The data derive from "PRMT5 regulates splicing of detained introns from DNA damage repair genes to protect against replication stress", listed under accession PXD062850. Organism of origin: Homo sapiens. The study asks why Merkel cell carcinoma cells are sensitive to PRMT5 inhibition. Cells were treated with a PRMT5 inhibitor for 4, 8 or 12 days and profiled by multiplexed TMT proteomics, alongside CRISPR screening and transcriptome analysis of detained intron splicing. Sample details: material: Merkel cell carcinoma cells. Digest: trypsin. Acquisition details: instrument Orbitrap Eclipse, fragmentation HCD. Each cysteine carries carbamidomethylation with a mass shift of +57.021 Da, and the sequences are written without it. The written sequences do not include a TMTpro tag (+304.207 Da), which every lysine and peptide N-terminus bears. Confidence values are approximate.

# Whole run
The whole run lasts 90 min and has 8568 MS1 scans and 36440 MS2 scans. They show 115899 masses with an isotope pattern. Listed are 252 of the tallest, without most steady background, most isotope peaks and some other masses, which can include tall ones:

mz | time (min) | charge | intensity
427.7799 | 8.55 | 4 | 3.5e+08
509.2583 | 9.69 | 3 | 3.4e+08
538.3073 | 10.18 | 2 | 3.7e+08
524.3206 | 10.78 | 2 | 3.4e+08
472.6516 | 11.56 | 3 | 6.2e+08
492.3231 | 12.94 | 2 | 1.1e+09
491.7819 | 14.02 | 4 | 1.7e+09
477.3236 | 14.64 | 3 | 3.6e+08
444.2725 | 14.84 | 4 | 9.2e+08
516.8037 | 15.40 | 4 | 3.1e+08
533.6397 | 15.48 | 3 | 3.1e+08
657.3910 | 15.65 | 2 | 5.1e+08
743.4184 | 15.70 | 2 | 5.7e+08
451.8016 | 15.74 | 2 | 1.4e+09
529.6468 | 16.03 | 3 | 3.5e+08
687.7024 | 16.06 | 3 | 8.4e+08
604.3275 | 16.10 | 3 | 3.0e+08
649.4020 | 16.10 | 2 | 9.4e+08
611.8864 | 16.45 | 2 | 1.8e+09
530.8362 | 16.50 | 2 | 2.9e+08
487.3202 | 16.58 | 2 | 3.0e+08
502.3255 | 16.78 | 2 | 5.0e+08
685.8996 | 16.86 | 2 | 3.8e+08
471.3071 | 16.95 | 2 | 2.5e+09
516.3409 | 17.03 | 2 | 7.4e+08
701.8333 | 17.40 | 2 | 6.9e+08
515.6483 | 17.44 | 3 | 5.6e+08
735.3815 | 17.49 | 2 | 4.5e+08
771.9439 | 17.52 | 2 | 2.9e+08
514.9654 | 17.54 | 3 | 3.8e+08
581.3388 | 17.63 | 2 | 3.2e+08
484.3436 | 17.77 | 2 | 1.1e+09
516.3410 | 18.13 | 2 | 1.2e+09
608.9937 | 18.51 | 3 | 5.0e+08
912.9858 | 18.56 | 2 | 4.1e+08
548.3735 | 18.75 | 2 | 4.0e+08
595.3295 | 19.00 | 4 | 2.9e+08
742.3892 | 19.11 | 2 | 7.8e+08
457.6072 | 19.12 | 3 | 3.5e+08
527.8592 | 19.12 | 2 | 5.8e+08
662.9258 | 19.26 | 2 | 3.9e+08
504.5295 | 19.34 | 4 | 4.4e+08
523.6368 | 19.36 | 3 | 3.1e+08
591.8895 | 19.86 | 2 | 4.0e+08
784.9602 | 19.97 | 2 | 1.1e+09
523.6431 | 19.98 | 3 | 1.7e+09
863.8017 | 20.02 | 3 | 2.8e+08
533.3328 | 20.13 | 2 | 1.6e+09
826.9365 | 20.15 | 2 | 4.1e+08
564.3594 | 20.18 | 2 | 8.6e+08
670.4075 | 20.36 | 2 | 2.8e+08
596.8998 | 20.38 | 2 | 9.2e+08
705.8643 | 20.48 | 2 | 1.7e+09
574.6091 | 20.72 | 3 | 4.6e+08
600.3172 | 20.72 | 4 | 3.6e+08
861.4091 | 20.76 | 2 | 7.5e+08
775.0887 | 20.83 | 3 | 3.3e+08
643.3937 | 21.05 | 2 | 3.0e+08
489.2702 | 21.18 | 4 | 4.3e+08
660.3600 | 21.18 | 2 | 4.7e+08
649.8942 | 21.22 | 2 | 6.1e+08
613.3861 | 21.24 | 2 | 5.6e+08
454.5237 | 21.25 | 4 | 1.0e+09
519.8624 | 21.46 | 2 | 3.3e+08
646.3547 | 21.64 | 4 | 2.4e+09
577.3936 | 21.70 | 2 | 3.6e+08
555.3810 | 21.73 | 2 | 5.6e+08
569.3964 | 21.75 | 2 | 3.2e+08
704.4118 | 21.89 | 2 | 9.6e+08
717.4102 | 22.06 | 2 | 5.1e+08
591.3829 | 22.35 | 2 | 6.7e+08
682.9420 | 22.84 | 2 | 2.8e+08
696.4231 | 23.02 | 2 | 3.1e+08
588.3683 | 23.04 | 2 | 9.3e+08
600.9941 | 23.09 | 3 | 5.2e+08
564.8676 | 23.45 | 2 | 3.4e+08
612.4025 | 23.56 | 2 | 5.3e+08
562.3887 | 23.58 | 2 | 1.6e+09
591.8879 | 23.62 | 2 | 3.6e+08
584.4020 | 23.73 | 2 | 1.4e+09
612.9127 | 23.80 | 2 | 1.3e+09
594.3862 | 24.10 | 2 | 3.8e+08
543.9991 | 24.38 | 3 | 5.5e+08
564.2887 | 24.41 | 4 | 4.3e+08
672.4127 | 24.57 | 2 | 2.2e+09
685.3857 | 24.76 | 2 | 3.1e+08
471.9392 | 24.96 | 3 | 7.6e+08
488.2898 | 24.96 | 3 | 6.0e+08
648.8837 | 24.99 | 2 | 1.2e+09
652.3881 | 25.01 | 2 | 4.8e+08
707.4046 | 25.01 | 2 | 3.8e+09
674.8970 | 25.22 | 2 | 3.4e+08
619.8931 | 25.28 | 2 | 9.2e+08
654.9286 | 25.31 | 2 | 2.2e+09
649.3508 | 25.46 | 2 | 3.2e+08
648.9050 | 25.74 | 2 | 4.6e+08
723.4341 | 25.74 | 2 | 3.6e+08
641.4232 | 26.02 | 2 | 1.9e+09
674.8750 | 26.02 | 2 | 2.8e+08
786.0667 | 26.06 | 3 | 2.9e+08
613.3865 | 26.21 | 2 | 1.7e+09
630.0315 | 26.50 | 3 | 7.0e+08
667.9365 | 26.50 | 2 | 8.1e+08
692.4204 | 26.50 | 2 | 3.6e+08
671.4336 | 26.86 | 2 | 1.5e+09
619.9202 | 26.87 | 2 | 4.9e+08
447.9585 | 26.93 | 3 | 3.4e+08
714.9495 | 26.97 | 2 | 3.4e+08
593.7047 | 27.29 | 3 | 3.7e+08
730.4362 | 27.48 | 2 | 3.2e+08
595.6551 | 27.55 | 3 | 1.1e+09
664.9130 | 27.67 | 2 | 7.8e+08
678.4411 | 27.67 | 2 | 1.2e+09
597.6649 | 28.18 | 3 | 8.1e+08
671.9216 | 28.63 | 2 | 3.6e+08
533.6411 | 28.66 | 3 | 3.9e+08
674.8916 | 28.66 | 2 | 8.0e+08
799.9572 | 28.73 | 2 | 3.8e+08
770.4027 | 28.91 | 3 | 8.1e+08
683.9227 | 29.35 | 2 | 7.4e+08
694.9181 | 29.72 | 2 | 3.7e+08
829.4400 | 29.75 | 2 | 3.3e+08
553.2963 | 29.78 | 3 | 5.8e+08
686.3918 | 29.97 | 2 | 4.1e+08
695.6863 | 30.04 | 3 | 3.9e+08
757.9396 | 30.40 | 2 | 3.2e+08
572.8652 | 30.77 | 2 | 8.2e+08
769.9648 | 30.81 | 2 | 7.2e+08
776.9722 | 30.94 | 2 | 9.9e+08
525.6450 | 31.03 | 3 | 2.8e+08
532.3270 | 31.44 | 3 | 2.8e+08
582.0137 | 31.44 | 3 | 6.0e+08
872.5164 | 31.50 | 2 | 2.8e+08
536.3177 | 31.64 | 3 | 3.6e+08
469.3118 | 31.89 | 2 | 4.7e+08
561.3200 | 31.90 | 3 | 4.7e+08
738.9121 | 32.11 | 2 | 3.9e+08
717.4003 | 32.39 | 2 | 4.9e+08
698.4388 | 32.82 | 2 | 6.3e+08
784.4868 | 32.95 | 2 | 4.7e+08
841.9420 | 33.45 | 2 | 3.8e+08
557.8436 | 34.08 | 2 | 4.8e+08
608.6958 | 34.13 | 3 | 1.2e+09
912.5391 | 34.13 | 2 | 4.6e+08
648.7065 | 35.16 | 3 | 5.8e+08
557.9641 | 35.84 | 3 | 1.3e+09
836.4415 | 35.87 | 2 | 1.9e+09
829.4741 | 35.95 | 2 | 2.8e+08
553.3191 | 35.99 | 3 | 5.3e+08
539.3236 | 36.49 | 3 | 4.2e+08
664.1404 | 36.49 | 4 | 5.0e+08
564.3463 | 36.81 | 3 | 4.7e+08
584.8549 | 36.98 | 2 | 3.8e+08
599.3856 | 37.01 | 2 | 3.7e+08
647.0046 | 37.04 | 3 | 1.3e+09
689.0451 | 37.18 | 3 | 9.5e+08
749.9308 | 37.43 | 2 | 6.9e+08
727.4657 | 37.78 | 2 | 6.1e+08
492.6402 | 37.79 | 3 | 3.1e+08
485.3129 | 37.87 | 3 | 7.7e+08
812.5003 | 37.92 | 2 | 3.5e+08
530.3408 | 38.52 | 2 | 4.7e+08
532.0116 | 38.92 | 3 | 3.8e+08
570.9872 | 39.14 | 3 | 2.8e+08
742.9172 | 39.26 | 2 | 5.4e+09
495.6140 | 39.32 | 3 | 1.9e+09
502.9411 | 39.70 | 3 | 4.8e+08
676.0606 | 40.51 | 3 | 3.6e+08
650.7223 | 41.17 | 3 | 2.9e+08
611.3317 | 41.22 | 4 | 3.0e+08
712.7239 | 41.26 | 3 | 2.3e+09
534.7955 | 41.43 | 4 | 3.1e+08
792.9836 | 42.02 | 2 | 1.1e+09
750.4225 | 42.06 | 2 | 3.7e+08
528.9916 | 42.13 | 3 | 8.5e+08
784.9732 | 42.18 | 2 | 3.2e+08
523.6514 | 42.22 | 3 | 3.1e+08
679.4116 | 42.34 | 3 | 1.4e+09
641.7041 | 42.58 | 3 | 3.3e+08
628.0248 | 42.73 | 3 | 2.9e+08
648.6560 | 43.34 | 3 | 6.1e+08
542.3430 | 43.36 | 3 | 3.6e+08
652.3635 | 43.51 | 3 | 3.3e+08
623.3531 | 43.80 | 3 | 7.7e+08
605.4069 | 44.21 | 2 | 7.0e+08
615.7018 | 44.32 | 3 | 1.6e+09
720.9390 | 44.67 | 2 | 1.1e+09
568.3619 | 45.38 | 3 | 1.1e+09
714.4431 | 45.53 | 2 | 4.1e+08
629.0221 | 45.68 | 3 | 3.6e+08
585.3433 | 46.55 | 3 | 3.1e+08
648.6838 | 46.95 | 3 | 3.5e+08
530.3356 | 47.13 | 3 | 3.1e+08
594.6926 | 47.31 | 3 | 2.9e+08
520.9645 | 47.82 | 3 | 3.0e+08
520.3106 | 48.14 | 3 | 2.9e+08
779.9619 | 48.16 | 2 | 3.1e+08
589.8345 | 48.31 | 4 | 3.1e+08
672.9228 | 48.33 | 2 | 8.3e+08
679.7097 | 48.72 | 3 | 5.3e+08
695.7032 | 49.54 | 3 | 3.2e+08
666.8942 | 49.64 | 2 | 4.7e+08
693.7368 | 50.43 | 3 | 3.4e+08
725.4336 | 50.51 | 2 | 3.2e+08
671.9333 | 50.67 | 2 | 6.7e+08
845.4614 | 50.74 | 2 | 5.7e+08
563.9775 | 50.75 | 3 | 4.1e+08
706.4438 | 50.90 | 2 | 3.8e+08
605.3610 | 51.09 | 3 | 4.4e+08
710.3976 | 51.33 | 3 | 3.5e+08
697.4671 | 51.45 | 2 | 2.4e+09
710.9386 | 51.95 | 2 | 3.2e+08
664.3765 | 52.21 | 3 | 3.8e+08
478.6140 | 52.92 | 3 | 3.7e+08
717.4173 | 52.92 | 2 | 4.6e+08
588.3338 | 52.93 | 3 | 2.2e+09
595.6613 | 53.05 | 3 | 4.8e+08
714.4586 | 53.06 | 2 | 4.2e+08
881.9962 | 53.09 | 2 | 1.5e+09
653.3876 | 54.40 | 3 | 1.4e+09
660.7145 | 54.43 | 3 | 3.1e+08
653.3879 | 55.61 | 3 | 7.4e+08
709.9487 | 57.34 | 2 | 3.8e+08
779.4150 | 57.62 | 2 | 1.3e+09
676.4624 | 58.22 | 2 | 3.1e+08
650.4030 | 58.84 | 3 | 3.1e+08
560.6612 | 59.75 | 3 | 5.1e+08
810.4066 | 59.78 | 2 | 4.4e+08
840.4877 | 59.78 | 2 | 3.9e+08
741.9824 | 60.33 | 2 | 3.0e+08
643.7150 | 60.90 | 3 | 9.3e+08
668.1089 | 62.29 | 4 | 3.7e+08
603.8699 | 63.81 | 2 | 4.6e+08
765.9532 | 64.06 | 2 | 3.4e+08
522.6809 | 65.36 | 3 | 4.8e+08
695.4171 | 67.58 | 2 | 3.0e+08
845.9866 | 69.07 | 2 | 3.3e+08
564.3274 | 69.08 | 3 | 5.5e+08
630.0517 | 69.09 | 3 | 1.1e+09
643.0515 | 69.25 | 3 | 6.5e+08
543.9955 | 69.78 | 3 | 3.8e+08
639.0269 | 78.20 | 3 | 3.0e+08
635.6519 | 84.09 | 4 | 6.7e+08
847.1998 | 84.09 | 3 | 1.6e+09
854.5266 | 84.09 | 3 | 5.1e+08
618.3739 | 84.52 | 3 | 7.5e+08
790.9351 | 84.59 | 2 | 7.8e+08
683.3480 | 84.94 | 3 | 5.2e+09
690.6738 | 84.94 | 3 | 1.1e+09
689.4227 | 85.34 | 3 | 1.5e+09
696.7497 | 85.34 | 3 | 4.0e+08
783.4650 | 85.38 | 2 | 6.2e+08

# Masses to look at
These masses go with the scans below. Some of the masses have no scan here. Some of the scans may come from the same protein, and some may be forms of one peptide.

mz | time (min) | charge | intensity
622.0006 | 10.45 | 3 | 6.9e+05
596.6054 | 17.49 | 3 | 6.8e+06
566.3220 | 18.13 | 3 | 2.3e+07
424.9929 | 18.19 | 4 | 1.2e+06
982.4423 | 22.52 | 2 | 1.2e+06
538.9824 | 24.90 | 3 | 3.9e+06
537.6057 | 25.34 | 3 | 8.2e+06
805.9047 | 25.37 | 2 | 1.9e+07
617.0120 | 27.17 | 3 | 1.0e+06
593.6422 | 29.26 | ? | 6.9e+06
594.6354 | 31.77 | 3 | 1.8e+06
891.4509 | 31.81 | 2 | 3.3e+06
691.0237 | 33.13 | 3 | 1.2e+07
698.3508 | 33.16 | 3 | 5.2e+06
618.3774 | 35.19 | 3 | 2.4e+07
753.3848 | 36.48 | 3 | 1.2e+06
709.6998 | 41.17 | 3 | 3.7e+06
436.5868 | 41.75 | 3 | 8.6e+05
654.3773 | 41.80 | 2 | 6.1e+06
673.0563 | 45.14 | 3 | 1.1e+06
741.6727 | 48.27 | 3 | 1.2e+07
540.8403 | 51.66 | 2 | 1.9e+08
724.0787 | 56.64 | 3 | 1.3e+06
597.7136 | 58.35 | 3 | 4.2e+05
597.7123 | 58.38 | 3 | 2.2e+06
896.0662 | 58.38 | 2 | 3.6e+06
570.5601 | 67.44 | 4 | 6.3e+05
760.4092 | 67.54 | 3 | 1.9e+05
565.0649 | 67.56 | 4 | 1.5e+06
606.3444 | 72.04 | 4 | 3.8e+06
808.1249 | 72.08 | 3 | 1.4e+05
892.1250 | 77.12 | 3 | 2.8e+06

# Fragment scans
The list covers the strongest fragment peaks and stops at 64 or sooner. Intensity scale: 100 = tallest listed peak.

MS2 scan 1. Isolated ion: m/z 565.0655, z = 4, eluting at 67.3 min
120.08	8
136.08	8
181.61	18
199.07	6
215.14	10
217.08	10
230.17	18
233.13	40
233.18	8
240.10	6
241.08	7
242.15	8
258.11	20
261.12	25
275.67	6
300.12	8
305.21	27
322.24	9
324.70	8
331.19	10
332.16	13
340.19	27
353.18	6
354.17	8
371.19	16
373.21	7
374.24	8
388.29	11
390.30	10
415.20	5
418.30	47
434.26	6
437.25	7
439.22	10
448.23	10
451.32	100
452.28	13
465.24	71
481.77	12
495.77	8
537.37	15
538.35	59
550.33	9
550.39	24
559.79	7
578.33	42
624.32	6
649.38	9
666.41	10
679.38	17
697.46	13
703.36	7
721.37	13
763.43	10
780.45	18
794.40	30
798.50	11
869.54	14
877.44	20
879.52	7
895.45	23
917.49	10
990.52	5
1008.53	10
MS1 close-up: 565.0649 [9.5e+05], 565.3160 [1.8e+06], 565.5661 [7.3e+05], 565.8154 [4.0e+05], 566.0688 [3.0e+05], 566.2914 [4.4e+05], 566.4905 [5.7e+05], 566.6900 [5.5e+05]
Peptide: CITDTLQELVNQSK
Reliability: 0.99
Also possible: none
Protein: Nuclear pore complex protein Nup155 (NUP155, O75694)
Marked peaks:
  451.32 y1+
  465.24 b1+
  538.35 y2+
  578.33 b2+
  794.40 b4+
  305.21 cleaved tag
  895.45 b5+
  877.44 b5-H2O+
  258.11 internal QE
  780.45 y4+
  679.38 b3+
  371.19 internal LQE
  217.08 internal TD
  1008.53 b6+
  763.43 y4-NH3+
  215.14 internal IT
  666.41 y3+
  649.38 y3-NH3+
  550.33 a2+
  324.70 y3-H2O++
  242.15 internal LQ
  437.25 a1+
  879.52 y5+
  240.10 internal QE-H2O
  353.18 internal LQE-H2O
  199.07 internal TD-H2O
  990.52 b6-H2O+

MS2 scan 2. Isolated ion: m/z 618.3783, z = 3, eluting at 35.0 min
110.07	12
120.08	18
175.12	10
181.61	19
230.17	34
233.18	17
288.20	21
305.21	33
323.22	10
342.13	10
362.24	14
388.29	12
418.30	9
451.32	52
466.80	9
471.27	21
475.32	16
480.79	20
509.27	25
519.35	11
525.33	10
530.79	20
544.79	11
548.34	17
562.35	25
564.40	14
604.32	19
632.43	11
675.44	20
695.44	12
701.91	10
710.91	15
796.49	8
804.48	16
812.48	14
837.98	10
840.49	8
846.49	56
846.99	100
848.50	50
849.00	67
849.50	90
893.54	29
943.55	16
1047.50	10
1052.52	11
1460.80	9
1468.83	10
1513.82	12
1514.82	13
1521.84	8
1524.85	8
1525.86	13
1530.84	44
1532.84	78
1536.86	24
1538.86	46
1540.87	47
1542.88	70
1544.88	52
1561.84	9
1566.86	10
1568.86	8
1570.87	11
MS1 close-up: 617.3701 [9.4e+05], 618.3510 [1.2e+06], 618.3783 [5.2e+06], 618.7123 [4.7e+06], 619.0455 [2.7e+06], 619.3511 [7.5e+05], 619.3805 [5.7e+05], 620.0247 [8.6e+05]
Peptide: GLSLERPTMIK
Reliability: 0.99
Also possible: none
Protein: Phenylalanine--tRNA ligase alpha subunit (FARSA, Q9Y285)
Marked peaks:
  451.32 y1+
  305.21 cleaved tag
  893.54 y5+
  562.35 b3+
  480.79 b6++
  675.44 b4+
  943.55 b6-NH3+
  475.32 b2+
  804.48 b5+
  564.40 y2+
  362.24 b1+
  695.44 y3+
  701.91 b10++
  525.33 y6++
  796.49 y4+

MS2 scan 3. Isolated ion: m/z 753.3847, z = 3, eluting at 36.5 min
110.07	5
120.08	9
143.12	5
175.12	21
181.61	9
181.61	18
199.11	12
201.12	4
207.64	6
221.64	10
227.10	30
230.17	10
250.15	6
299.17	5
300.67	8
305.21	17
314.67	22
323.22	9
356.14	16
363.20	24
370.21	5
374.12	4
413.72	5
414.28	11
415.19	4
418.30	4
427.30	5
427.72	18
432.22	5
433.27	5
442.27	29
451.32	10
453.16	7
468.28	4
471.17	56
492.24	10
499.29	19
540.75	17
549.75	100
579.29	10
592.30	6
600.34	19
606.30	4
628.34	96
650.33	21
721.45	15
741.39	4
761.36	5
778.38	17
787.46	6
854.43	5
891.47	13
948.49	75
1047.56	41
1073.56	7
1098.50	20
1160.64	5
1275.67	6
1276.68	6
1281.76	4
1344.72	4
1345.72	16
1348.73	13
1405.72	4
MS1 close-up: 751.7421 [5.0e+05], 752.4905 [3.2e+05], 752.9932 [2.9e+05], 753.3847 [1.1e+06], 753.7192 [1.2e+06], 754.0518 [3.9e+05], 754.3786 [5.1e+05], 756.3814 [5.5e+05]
Peptide: HGEPEEDIVGLQAFQER
Reliability: 0.99
Also possible: none
Protein: Nuclear pore complex protein Nup155 (NUP155, O75694)
Marked peaks:
  549.75 b7++
  628.34 b3+
  948.49 y8+
  471.17 internal PEED
  1047.56 y9+
  227.10 internal EP
  442.27 b1+
  363.20 b4++
  314.67 b3++
  650.33 y5+
  175.12 y1+
  1098.50 b7+
  600.34 a3+
  499.29 b2+
  427.72 b5++
  540.75 b7-H2O++
  778.38 y6+
  305.21 cleaved tag
  356.14 internal EPE
  891.47 y7+
  199.11 internal EP-CO
  414.28 a1+
  579.29 y4+
  221.64 b1++
  492.24 b6++
  120.08 immonium F
  250.15 b2++
  1276.68 y11+ 13C
  1275.67 y11+
  1160.64 y10+
  432.22 y3+
  299.17 internal GLQ
  370.21 internal GLQA
  854.43 b5+
  110.07 immonium H
  761.36 y6-NH3+
  606.30 b8++
  374.12 internal EED
  415.19 y3-NH3+

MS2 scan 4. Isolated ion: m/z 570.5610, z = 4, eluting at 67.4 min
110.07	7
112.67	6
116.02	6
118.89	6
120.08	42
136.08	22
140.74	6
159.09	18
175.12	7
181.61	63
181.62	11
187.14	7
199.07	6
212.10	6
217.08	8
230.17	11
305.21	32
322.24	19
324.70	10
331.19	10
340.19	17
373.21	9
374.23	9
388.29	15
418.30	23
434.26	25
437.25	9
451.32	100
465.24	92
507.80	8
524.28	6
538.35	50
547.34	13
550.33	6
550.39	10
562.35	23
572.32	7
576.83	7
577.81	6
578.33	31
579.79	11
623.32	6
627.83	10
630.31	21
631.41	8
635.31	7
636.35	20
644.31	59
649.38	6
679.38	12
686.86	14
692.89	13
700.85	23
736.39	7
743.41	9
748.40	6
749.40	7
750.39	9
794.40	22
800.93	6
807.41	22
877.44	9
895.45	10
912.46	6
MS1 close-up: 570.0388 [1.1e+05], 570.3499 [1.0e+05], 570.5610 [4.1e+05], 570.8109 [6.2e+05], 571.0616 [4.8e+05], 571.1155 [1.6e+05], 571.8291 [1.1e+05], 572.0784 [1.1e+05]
Compared with scan 1, the neutral mass is about 21.98 Da heavier. The peaks in common include that scan's b1+, b2+, b3+, b4+, b5+, y1+ and y2+.
Peptide: CITDTLQELVNQSK plus a sodium ion in place of a proton (+21.982 Da), site not determined
Reliability: 0.90
Also possible: none
Protein: Nuclear pore complex protein Nup155 (NUP155, O75694)
Marked peaks:
  451.32 y1+
  465.24 b1+
  538.35 y2+
  305.21 cleaved tag
  578.33 b2+
  794.40 b4+
  636.35 y8++
  692.89 y9++
  679.38 b3+
  627.83 y8-NH3++
  324.70 y3-H2O++
  895.45 b5+
  877.44 b5-H2O+
  437.25 a1+
  743.41 y10++
  572.32 y7++
  550.33 a2+
  800.93 y11++
  649.38 y3-NH3+

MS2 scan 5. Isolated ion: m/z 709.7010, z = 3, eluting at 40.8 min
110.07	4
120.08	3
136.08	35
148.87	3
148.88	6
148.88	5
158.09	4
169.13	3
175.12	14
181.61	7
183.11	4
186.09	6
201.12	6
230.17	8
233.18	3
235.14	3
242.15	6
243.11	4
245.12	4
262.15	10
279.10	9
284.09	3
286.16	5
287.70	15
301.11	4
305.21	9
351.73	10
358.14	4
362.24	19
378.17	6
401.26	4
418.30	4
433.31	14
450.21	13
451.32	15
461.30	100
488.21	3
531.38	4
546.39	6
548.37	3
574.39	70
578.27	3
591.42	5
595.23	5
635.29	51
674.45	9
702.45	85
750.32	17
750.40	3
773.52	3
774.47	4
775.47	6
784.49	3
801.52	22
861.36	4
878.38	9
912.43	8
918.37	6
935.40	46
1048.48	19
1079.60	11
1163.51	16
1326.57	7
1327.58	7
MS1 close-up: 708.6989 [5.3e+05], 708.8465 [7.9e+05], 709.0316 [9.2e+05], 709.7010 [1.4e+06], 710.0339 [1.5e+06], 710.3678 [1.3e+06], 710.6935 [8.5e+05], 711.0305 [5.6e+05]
Peptide: GVIQVYDLGQDGQGMSR
Reliability: 0.99
Also possible: none
Protein: Nuclear pore complex protein Nup155 (NUP155, O75694)
Marked peaks:
  461.30 b2+
  702.45 b4+
  574.39 b3+
  635.29 y6+
  935.40 y9+
  136.08 immonium Y
  801.52 b5+
  362.24 b1+
  1048.48 y10+
  750.32 y7+
  1163.51 y11+
  175.12 y1+
  433.31 a2+
  450.21 y4+
  1079.60 b7+
  262.15 y2+
  878.38 y8+
  674.45 a4+
  279.10 internal YD
  305.21 cleaved tag
  1327.58 y12+ 13C
  1326.57 y12+
  378.17 internal VYD
  918.37 y9-NH3+
  186.09 internal GQ
  242.15 internal IQ
  546.39 a3+
  301.11 internal GQD
  245.12 y2-NH3+
  158.09 y1-NH3+
  861.36 y8-NH3+
  358.14 internal GQDG
  243.11 internal GQG
  578.27 y5+
  773.52 a5+
  784.49 b5-NH3+

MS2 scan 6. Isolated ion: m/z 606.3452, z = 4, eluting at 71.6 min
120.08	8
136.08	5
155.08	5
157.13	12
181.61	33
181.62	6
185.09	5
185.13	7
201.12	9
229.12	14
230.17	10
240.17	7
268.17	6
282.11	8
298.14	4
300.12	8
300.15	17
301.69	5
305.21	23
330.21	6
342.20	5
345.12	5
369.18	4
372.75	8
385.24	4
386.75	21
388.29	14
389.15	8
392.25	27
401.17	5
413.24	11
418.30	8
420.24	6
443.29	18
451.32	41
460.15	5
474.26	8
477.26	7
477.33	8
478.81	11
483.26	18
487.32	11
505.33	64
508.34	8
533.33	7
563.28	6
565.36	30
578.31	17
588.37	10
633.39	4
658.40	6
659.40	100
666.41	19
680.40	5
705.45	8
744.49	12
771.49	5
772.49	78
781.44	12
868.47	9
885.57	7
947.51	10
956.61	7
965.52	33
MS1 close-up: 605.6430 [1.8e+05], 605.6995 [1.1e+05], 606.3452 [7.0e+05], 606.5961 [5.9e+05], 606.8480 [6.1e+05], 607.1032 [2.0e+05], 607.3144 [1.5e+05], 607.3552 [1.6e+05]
Peptide: SIPGILALDLCPSDTNK
Reliability: 0.99
Also possible: none
Protein: Pre-mRNA-processing factor 19 (PRPF19, Q9UMS4)
Marked peaks:
  659.40 b4+
  772.49 b5+
  505.33 b2+
  451.32 y1+
  965.52 y6+
  565.36 y2+
  392.25 b1+
  305.21 cleaved tag
  666.41 y3+
  483.26 y6++
  300.15 internal ALD
  229.12 internal LD
  744.49 a5+
  157.13 internal LA-CO
  781.44 y4+
  413.24 internal LALD
  487.32 b2-H2O+
  947.51 y6-H2O+
  201.12 internal LD-CO
  868.47 y5+
  282.11 internal PSD-H2O
  477.33 a2+
  300.12 internal PSD
  389.15 internal DLC
  474.26 y6-H2O++
  185.13 internal LA
  885.57 b6+
  956.61 b7+
  563.28 y7++
  268.17 internal IPG
  342.20 internal LDL
  155.08 internal PG
  185.09 internal PS
  401.17 internal PSDT
  345.12 internal CPS
  460.15 internal CPSD

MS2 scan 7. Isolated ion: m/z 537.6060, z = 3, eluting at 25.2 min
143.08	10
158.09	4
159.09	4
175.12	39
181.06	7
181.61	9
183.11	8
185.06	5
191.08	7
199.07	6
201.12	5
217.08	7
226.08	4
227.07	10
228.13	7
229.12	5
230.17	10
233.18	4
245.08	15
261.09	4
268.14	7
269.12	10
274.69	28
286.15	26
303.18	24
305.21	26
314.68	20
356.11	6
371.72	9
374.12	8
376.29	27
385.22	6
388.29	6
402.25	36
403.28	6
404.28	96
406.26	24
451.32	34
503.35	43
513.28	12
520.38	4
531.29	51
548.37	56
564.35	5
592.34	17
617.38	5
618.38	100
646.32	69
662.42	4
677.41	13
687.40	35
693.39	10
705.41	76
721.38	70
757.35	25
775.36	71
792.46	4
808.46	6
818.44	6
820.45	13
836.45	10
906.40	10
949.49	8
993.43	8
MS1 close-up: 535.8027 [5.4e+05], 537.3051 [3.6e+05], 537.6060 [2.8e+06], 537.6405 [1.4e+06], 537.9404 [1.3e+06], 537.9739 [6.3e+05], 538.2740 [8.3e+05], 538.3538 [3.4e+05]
Peptide: VVDSMEDEVQR
Reliability: 0.99
Also possible: none
Protein: Phenylalanine--tRNA ligase alpha subunit (FARSA, Q9Y285)
Marked peaks:
  618.38 b3+
  404.28 b1+
  705.41 b4+
  775.36 y6+
  646.32 y5+
  531.29 y4+
  503.35 b2+
  175.12 y1+
  402.25 y3+
  687.40 b4-H2O+
  376.29 a1+
  286.15 y2-NH3+
  305.21 cleaved tag
  757.35 y6-H2O+
  303.18 y2+
  245.08 internal ED
  677.41 a4+
  513.28 y4-H2O+
  906.40 y7+
  836.45 b5+
  227.07 internal ED-H2O
  374.12 internal EDE
  993.43 y8+
  217.08 internal ED-CO
  228.13 internal VQ
  356.11 internal EDE-H2O
  385.22 y3-NH3+
  818.44 b5-H2O+
  808.46 a5+
  201.12 internal EV-CO
  229.12 internal EV
  158.09 y1-NH3+
  261.09 internal ME

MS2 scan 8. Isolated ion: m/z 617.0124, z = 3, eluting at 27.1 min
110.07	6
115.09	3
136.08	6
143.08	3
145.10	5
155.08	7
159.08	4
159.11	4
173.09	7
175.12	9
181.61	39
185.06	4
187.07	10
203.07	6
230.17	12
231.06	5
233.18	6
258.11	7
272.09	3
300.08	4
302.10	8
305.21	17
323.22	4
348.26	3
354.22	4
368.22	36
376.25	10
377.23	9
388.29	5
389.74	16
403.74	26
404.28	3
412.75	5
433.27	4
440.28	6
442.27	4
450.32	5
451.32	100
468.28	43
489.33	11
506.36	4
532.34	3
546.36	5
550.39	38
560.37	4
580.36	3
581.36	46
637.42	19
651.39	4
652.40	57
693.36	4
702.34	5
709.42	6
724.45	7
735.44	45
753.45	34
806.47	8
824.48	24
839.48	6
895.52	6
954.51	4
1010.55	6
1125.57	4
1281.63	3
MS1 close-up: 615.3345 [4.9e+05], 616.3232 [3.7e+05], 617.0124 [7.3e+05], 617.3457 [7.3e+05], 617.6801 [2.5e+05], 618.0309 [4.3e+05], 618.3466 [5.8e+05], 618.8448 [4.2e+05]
Peptide: YLATAADDSSVK
Reliability: 0.99
Also possible: none
Protein: Pre-mRNA-processing factor 19 (PRPF19, Q9UMS4)
Marked peaks:
  451.32 y1+
  652.40 b3+
  581.36 b2+
  735.44 b4-H2O+
  468.28 b1+
  550.39 y2+
  753.45 b4+
  824.48 b5+
  637.42 y3+
  305.21 cleaved tag
  187.07 internal AD
  302.10 internal ADD
  806.47 b5-H2O+
  724.45 y4+
  258.11 internal AAD
  155.08 internal AT-H2O
  173.09 internal AT
  839.48 y5+
  895.52 b6+
  440.28 a1+
  203.07 internal DS
  1010.55 b7+
  136.08 immonium Y
  231.06 internal DD
  145.10 internal AT-CO
  954.51 y6+
  185.06 internal DS-H2O
  159.08 internal AD-CO
  1125.57 b8+
  115.09 internal AA-CO
  1281.63 b10-H2O+
  143.08 internal AA

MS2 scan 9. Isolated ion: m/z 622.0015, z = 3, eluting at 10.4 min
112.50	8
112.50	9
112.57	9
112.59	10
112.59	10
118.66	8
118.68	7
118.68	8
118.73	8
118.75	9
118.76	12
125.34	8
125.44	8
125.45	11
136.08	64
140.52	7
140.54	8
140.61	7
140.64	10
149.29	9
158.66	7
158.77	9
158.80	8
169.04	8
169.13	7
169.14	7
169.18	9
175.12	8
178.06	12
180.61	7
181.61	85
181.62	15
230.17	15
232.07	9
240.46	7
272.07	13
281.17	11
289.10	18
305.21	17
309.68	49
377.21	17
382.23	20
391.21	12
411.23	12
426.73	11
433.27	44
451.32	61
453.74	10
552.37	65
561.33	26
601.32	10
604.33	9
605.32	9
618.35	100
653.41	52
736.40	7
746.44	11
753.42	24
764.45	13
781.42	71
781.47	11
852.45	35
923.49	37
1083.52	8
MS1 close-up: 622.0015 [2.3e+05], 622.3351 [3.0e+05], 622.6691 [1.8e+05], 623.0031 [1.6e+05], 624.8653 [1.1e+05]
Peptide: QQGYAACQTTK
Reliability: 0.99
Also possible: none
Protein: Slit homolog 2 protein (SLIT2, O94813)
Marked peaks:
  618.35 b3+
  781.42 b4+
  552.37 y2+
  136.08 immonium Y
  451.32 y1+
  653.41 y3+
  433.27 b1+
  923.49 b6+
  852.45 b5+
  561.33 b2+
  753.42 a4+
  382.23 y4-H2O++
  289.10 internal CQ
  305.21 cleaved tag
  764.45 y4-NH3+
  781.47 y4+
  601.32 b3-NH3+
  232.07 internal AC
  1083.52 b7+

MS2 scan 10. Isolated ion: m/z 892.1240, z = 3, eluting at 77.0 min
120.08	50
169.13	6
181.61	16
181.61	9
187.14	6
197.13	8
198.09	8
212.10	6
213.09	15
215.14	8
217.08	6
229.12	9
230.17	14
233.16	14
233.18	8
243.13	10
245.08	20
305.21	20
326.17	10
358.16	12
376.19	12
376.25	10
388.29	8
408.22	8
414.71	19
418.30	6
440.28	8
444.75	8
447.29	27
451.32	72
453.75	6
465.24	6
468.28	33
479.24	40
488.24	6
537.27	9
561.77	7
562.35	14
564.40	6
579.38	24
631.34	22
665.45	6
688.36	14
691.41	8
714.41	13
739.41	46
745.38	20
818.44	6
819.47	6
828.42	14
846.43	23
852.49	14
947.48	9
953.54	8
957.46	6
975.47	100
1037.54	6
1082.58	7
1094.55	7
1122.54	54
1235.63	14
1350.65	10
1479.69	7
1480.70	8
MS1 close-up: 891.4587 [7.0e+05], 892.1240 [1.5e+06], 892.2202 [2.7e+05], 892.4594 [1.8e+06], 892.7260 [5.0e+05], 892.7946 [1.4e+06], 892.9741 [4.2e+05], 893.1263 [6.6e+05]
Peptide: YYGGTEFIDELETLCQK
Reliability: 0.99
Also possible: none
Protein: Serine hydroxymethyltransferase, cytosolic (SHMT1, P34896)
Marked peaks:
  975.47 b6+
  451.32 y1+
  1122.54 b7+
  120.08 immonium F
  739.41 y3+
  468.28 b1+
  579.38 y2+
  846.43 b5+
  631.34 b2+
  245.08 internal DE
  305.21 cleaved tag
  745.38 b4+
  688.36 b3+
  828.42 b5-H2O+
  852.49 y4+
  562.35 y2-NH3+
  1235.63 b8+
  358.16 internal IDE
  376.19 internal FID
  1350.65 b9+
  243.13 internal EL
  947.48 a6+
  229.12 internal ID
  953.54 y5+
  215.14 internal TL
  440.28 a1+
  197.13 internal TL-H2O
  1480.70 b10+ 13C
  1479.69 b10+
  1094.55 a7+
  1082.58 y6+
  818.44 a5+
  217.08 internal DE-CO
  187.14 internal TL-CO
  957.46 b6-H2O+

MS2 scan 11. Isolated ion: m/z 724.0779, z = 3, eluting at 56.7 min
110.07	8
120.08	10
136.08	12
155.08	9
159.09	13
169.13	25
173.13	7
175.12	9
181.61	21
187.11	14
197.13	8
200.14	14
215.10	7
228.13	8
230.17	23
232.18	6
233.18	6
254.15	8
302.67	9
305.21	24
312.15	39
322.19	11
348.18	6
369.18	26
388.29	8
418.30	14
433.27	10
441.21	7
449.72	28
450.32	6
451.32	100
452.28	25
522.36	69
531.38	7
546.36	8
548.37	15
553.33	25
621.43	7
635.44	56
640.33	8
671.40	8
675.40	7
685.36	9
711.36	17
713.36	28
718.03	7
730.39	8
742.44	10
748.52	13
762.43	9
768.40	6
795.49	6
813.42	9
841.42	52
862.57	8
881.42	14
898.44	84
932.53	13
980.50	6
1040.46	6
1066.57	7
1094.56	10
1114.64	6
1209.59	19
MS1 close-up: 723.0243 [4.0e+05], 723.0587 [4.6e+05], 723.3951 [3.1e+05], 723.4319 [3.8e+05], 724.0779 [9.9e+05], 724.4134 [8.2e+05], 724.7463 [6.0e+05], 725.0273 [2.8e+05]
Peptide: FTCQGPVDVNILAK
Reliability: 0.99
Also possible: none
Protein: Slit homolog 2 protein (SLIT2, O94813)
Marked peaks:
  451.32 y1+
  898.44 b5+
  522.36 y2+
  635.44 y3+
  841.42 b4+
  312.15 internal PVD
  713.36 b3+
  369.18 internal GPVD
  553.33 b2+
  452.28 b1+
  169.13 internal PV-CO
  305.21 cleaved tag
  1209.59 b8+
  187.11 internal VD-CO
  200.14 internal NI-CO
  881.42 b5-NH3+
  748.52 y4+
  1094.56 b7+
  120.08 immonium F
  813.42 a4+
  685.36 a3+
  155.08 internal GP
  228.13 internal NI
  862.57 y5+
  197.13 internal PV
  254.15 internal GPV
  215.10 internal VD
  1066.57 a7+

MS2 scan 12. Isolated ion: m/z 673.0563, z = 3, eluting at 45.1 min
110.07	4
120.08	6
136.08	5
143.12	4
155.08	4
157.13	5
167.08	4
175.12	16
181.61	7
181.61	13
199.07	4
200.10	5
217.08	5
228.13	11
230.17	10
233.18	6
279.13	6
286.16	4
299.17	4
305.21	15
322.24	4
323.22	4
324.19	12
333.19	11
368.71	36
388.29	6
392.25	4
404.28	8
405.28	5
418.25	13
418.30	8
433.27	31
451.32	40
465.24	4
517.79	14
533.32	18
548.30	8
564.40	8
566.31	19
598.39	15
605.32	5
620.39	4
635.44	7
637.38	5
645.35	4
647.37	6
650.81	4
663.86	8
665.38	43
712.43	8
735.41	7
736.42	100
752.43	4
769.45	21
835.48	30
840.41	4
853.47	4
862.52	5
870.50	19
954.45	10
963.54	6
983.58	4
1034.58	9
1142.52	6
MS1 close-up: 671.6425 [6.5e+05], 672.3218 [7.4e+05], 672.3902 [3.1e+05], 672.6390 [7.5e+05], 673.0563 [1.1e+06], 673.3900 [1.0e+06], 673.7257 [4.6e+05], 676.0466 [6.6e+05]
Peptide: SSSVAVQAITGNFK
Reliability: 0.99
Also possible: none
Protein: Nuclear pore complex protein Nup155 (NUP155, O75694)
Marked peaks:
  736.42 b5+
  665.38 b4+
  451.32 y1+
  835.48 b6+
  769.45 y4+
  870.50 y5+
  566.31 b3+
  305.21 cleaved tag
  598.39 y2+
  228.13 internal VQ
  1034.58 b8+
  548.30 b3-H2O+
  712.43 y3+
  120.08 immonium F
  963.54 b7+
  647.37 b4-H2O+
  200.10 internal QA
  637.38 a4+
  983.58 y6+
  392.25 b1+
  752.43 y4-NH3+
  853.47 y5-NH3+
  299.17 internal AVQ

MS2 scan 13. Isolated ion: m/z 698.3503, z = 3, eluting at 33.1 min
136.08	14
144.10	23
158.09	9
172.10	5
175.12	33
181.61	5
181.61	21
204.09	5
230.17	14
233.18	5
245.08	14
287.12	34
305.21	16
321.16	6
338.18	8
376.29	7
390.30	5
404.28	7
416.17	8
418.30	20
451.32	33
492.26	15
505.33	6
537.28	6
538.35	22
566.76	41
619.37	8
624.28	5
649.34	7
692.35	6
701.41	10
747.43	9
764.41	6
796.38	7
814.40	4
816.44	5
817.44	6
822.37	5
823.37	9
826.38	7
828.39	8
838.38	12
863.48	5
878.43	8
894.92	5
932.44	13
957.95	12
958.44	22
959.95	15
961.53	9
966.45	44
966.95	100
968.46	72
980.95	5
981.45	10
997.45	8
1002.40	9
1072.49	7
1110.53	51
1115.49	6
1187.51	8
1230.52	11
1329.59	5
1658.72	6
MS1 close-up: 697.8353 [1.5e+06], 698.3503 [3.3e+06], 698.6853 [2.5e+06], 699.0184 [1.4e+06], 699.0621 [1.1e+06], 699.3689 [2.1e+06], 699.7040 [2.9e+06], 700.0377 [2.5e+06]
Peptide: ISNQVDLSNVCAQYR + a sodium ion in place of a proton (+21.982 Da) (site open)
Reliability: 0.90
Also possible: none
Protein: Nuclear pore complex protein Nup155 (NUP155, O75694)
Marked peaks:
  1110.53 y9+
  175.12 y1+
  418.30 b1+
  305.21 cleaved tag
  136.08 immonium Y
  838.38 y14++
  1230.52 y10-NH3+
  158.09 y1-NH3+
  747.43 b4+
  619.37 b3+
  338.18 y2+
  997.45 y8+
  796.38 y6+
  1658.72 y14-NH3+
  505.33 b2+
  321.16 y2-NH3+
  537.28 y4+
  692.35 p-H2O+++
  390.30 a1+
  1329.59 y11-NH3+
  624.28 y10++

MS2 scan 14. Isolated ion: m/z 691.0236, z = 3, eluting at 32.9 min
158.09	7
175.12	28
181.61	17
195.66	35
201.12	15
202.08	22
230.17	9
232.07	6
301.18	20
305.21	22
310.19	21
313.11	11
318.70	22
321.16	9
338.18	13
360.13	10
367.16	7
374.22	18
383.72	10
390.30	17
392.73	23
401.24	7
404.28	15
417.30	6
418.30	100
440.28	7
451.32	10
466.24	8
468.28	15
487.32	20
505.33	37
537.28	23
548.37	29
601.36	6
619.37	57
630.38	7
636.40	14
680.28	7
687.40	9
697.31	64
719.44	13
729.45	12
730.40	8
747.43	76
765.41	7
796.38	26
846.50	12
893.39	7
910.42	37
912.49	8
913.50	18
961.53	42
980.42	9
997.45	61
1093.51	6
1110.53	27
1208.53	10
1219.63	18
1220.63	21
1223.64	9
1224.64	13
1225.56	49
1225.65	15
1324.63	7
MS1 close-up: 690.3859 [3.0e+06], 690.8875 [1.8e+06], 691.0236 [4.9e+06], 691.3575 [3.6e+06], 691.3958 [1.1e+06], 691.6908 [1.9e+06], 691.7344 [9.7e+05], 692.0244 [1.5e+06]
Compared with scan 13, the neutral mass is about 21.98 Da lighter. Shared peaks include scan 13's b3+, b4+, y1+, y2+, y4+, y6+, y8+ and y9+.
Peptide: ISNQVDLSNVCAQYR
Reliability: 0.99
Also possible: none
Protein: Nuclear pore complex protein Nup155 (NUP155, O75694)
Marked peaks:
  418.30 b1+
  747.43 b4+
  697.31 y5+
  997.45 y8+
  619.37 b3+
  1225.56 y10+
  961.53 b6+
  505.33 b2+
  910.42 y7+
  175.12 y1+
  1110.53 y9+
  796.38 y6+
  537.28 y4+
  305.21 cleaved tag
  202.08 internal SN
  487.32 b2-H2O+
  390.30 a1+
  201.12 internal LS
  719.44 a4+
  338.18 y2+
  846.50 b5+
  360.13 internal CAQ
  1208.53 y10-NH3+
  980.42 y8-NH3+
  321.16 y2-NH3+
  466.24 y3+
  730.40 b4-NH3+
  680.28 y5-NH3+
  893.39 y7-NH3+
  158.09 y1-NH3+
  1324.63 y11+
  232.07 internal CA
  1093.51 y9-NH3+
  601.36 b3-H2O+

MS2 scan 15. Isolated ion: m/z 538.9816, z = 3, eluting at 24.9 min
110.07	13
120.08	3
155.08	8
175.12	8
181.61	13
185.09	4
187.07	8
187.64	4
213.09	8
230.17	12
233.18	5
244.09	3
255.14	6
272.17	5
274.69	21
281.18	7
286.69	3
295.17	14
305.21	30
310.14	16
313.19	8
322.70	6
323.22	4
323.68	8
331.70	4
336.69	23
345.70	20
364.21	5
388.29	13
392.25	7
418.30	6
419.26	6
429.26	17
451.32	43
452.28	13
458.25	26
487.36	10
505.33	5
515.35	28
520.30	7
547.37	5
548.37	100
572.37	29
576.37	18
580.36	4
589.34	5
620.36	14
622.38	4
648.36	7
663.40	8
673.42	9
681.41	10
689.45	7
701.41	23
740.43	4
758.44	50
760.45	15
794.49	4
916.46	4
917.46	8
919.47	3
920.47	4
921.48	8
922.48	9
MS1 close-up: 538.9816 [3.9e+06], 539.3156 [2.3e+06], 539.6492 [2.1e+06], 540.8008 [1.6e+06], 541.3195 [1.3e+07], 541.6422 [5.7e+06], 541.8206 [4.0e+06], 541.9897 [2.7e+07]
Peptide: PLGEGPPDPK
Reliability: 0.99
Also possible: none
Protein: Brefeldin A-inhibited guanine nucleotide-exchange protein 2 (ARFGEF2, Q9Y6D5)
Marked peaks:
  548.37 y2+
  758.44 b5+
  451.32 y1+
  305.21 cleaved tag
  572.37 b3+
  515.35 b2+
  701.41 b4+
  274.69 y2++
  429.26 y5++
  310.14 internal PPD
  760.45 y4+
  487.36 a2+
  673.42 a4+
  187.07 internal GE
  663.40 y3+
  213.09 internal PD
  155.08 internal GP
  185.09 internal PD-CO
  740.43 b5-H2O+
  244.09 internal GEG

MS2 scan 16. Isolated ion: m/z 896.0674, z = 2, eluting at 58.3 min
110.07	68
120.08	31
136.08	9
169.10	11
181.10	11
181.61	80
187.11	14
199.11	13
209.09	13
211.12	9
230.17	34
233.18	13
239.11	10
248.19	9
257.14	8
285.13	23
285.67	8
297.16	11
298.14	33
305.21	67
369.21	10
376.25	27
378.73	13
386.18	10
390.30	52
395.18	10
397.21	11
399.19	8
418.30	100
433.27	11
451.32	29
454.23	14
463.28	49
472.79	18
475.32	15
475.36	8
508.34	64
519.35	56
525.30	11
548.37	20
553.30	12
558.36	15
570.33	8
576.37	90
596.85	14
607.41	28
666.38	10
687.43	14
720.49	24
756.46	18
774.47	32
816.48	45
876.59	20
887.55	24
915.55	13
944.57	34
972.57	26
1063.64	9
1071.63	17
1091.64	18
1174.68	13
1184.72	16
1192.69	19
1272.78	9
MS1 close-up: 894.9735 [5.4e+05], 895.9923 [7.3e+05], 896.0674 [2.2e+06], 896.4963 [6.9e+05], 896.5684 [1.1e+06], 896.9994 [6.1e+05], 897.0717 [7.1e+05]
Peptide: ITPAEVGVLVGK
Reliability: 0.99
Also possible: none
Protein: Profilin-1 (PFN1, P07737)
Marked peaks:
  418.30 b1+
  305.21 cleaved tag
  508.34 y2+
  519.35 b2+
  390.30 a1+
  816.48 b5+
  944.57 a7+
  298.14 internal PAE
  451.32 y1+
  607.41 y3+
  972.57 b7+
  887.55 p-NH3++
  720.49 y4+
  876.59 y6+
  1071.63 b8+
  1184.72 b9+
  454.23 internal PAEVG
  687.43 b4+
  915.55 b6+
  553.30 internal PAEVGV
  397.21 internal PAEV
  1272.78 y10+
  399.19 internal TPAE

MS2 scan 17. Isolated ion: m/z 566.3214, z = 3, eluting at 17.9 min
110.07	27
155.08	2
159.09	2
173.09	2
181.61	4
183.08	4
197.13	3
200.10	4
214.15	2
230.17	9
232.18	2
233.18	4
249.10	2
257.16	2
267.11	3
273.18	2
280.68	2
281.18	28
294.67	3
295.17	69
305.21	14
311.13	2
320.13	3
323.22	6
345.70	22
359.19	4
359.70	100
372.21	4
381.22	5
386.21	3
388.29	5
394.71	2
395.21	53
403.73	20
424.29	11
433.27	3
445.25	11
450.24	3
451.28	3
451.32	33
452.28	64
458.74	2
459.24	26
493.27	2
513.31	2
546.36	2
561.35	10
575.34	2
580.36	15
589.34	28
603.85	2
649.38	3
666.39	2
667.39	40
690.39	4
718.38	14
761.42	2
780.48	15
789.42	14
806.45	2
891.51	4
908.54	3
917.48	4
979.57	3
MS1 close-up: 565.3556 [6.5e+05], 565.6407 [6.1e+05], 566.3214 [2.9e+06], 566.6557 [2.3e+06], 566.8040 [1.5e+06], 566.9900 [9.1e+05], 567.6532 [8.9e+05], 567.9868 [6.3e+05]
Peptide: FHEAQLSEK
Reliability: 0.99
Also possible: none
Protein: Nuclear pore complex protein Nup155 (NUP155, O75694)
Marked peaks:
  359.70 b3++
  295.17 b2++
  452.28 b1+
  395.21 b4++
  667.39 y3+
  451.32 y1+
  589.34 b2+
  110.07 immonium H
  459.24 b5++
  580.36 y2+
  780.48 y4+
  718.38 b3+
  305.21 cleaved tag
  789.42 b4+
  424.29 a1+
  561.35 a2+
  200.10 internal AQ
  690.39 a3+
  917.48 b5+
  891.51 y5-NH3+
  267.11 internal HE
  386.21 b4-H2O++
  649.38 y3-H2O+
  450.24 b5-H2O++
  979.57 y6+
  908.54 y5+
  761.42 a4+
  249.10 internal HE-H2O

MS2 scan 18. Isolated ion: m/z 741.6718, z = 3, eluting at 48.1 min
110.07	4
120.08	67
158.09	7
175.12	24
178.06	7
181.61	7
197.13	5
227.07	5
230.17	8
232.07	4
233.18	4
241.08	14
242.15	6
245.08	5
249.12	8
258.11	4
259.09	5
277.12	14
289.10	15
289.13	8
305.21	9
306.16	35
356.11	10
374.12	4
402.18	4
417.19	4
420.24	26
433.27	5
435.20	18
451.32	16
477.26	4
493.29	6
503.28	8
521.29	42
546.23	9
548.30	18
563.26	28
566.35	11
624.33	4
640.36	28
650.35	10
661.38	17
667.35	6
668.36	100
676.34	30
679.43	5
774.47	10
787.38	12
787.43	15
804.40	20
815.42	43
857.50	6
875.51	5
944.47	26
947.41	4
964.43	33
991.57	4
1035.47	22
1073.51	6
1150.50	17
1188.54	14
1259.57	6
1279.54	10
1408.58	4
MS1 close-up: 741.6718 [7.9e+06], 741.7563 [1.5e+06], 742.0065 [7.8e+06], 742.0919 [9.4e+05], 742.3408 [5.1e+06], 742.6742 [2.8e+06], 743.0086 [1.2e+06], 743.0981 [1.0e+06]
Peptide: DTFFEEDACQLQEMR
Reliability: 0.99
Also possible: none
Protein: Microtubule cross-linking factor 3 (MTCL3, Q5TF21)
Marked peaks:
  668.36 b3+
  120.08 immonium F
  815.42 b4+
  521.29 b2+
  306.16 y2+
  964.43 y7+
  676.34 y5+
  640.36 a3+
  563.26 y4+
  420.24 b1+
  944.47 b5+
  175.12 y1+
  1035.47 y8+
  804.40 y6+
  435.20 y3+
  1150.50 y9+
  289.10 internal CQ
  787.43 a4+
  1188.54 b7+
  241.08 internal EE-H2O
  277.12 internal FE
  787.38 y6-NH3+
  356.11 internal EED-H2O
  650.35 b3-H2O+
  1279.54 y10+
  305.21 cleaved tag
  546.23 y4-NH3+
  289.13 y2-NH3+
  249.12 internal TF
  503.28 b2-H2O+
  158.09 y1-NH3+
  493.29 a2+
  242.15 internal QL
  1259.57 b8+
  1073.51 b6+
  227.07 internal ED-H2O
  259.09 internal EE
  245.08 internal ED
  402.18 internal CQL
  374.12 internal EED
  1408.58 y11+
  947.41 y7-NH3+
  258.11 internal QE
  232.07 internal AC
  417.19 y3-H2O+
Likely interfering peptide: QDIITLQDPTNLDK, charge 3, m/z 741.42; its peaks: y1+ 451.32, b2+ 548.30, y2+ 566.35, b3+ 661.38, y3+ 679.43, b4+ 774.47, b5+ 875.51, y6+ 991.57

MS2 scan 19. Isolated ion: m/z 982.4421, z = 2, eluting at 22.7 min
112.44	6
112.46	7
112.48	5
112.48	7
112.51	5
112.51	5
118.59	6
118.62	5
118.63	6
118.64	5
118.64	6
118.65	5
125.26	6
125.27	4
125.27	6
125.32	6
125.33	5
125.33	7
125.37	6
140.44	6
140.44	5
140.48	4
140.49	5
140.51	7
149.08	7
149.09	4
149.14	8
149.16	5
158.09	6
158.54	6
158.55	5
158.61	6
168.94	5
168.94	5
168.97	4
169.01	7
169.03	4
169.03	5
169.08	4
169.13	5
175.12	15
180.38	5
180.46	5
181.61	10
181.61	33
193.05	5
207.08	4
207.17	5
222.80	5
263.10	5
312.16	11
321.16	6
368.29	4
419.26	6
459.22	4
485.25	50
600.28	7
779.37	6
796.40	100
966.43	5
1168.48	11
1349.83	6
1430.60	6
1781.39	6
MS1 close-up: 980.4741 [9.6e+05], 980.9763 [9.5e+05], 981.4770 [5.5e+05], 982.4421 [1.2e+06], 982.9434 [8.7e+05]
Peptide: NDGTCNSDPVDFYR
Reliability: 0.99
Also possible: none
Protein: Slit homolog 2 protein (SLIT2, O94813)
Marked peaks:
  796.40 y6+
  485.25 y3+
  175.12 y1+
  312.16 internal DPV
  1168.48 b8+
  600.28 y4+
  779.37 y6-NH3+
  321.16 y2-NH3+
  1430.60 y12+
  419.26 b1+
  158.09 y1-NH3+
  263.10 internal DF
  966.43 b6+
  459.22 internal PVDF

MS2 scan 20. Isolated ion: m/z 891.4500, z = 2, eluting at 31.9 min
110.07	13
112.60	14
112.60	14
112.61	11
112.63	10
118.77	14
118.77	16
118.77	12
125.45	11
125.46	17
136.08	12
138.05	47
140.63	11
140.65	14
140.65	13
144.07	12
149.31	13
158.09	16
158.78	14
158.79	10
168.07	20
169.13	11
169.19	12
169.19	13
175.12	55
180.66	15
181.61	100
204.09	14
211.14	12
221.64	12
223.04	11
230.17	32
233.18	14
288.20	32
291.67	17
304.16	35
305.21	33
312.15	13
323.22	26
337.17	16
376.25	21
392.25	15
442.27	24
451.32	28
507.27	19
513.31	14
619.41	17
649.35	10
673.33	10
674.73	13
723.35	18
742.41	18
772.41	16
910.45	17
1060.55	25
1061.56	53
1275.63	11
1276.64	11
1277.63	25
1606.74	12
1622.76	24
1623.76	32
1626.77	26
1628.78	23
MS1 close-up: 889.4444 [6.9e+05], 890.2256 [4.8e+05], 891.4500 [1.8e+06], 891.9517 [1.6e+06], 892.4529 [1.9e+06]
Peptide: SDTDVSMPLVEER
Reliability: 0.90
Also possible: none
Protein: Queuosine 5'-phosphate N-glycosylase/hydrolase (QNG1, Q5T6V5)
Marked peaks:
  175.12 y1+
  304.16 y2+
  305.21 cleaved tag
  507.27 b2+
  723.35 b4+
  742.41 y6+
  158.09 y1-NH3+
  392.25 b1+
  1276.64 y11+ 13C
  1275.63 y11+

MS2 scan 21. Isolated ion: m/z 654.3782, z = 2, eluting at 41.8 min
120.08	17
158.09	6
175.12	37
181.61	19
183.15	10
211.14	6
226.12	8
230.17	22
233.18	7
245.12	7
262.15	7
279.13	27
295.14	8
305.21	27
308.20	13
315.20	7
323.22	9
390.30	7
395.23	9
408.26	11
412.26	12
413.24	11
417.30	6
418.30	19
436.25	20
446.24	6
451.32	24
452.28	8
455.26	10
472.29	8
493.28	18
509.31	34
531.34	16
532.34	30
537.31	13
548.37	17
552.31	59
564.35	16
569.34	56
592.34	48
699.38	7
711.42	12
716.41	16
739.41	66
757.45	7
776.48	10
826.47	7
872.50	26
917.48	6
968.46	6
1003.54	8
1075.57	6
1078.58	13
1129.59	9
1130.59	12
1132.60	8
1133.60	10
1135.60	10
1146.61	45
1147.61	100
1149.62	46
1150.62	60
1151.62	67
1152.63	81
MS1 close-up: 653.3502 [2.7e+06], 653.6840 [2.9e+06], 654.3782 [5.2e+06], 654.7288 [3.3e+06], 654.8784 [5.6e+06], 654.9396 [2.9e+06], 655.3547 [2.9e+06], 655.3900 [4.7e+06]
Peptide: MGVFPPISR
Reliability: 0.99
Also possible: none
Protein: Nuclear pore complex protein Nup155 (NUP155, O75694)
Marked peaks:
  739.41 b4+
  552.31 y5-NH3+
  569.34 y5+
  592.34 b3+
  175.12 y1+
  305.21 cleaved tag
  872.50 y8+
  436.25 b1+
  493.28 b2+
  120.08 immonium F
  716.41 y6+
  564.35 a3+
  308.20 internal PPI
  711.42 a4+
  408.26 a1+
  455.26 y4-NH3+
  395.23 internal PPIS
  472.29 y4+
  699.38 y6-NH3+
  262.15 y2+
  245.12 y2-NH3+
  158.09 y1-NH3+

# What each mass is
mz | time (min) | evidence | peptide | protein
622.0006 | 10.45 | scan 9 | QQGYAACQTTK | SLIT2
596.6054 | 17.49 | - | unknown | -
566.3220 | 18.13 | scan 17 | FHEAQLSEK | NUP155
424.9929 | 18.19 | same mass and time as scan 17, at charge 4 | FHEAQLSEK | NUP155
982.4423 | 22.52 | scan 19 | NDGTCNSDPVDFYR | SLIT2
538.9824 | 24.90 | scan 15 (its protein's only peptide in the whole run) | PLGEGPPDPK | ARFGEF2 (rests on one peptide)
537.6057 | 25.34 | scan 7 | VVDSMEDEVQR | FARSA
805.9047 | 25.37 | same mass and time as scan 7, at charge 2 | VVDSMEDEVQR | FARSA
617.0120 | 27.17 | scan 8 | YLATAADDSSVK | PRPF19
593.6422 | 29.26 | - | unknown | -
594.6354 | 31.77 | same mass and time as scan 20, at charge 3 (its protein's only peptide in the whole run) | SDTDVSMPLVEER | QNG1 (rests on one peptide)
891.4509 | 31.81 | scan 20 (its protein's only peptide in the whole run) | SDTDVSMPLVEER | QNG1 (rests on one peptide)
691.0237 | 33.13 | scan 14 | ISNQVDLSNVCAQYR | NUP155
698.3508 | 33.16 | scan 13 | ISNQVDLSNVCAQYR, carrying a sodium ion in place of a proton (+21.982 Da) at an undetermined site | NUP155
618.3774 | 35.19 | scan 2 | GLSLERPTMIK | FARSA
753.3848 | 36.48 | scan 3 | HGEPEEDIVGLQAFQER | NUP155
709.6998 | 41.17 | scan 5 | GVIQVYDLGQDGQGMSR | NUP155
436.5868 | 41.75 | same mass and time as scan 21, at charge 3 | MGVFPPISR | NUP155
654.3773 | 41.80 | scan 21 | MGVFPPISR | NUP155
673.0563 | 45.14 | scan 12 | SSSVAVQAITGNFK | NUP155
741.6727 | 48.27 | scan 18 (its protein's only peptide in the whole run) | DTFFEEDACQLQEMR | MTCL3 (rests on one peptide)
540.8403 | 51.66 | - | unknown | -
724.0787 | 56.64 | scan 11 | FTCQGPVDVNILAK | SLIT2
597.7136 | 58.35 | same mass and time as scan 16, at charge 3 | ITPAEVGVLVGK | PFN1
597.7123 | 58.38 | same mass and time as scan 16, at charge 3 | ITPAEVGVLVGK | PFN1
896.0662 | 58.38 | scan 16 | ITPAEVGVLVGK | PFN1
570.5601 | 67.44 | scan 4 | CITDTLQELVNQSK with a sodium ion in place of a proton (+21.982 Da); the site is not settled | NUP155
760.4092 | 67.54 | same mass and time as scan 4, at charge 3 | CITDTLQELVNQSK with a sodium ion in place of a proton (+21.982 Da); the site is not settled | NUP155
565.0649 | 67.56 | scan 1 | CITDTLQELVNQSK | NUP155
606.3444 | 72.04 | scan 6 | SIPGILALDLCPSDTNK | PRPF19
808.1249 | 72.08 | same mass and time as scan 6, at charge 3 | SIPGILALDLCPSDTNK | PRPF19
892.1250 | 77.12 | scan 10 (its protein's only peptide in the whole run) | YYGGTEFIDELETLCQK | SHMT1 (rests on one peptide)

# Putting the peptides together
- Scans 1, 3, 4, 5, 12, 13, 14, 17 and 21: 7 peptides of Nuclear pore complex protein Nup155 (NUP155, O75694). These scans cover residues 106-114, 298-314, 767-775, 907-921, 952-968, 974-987 and 1368-1381 of its 1391 residues.
- Scans 2 and 7: 2 peptides of Phenylalanine--tRNA ligase alpha subunit (FARSA, Q9Y285). These scans cover residues 128-138 and 458-468 of its 508 residues.
- Scans 6 and 8: 2 peptides of Pre-mRNA-processing factor 19 (PRPF19, Q9UMS4). These scans cover residues 220-236 and 406-417 of its 504 residues.
- Scans 9, 11 and 19: 3 peptides of Slit homolog 2 protein (SLIT2, O94813). These scans cover residues 905-918, 929-942 and 1465-1475 of its 1529 residues.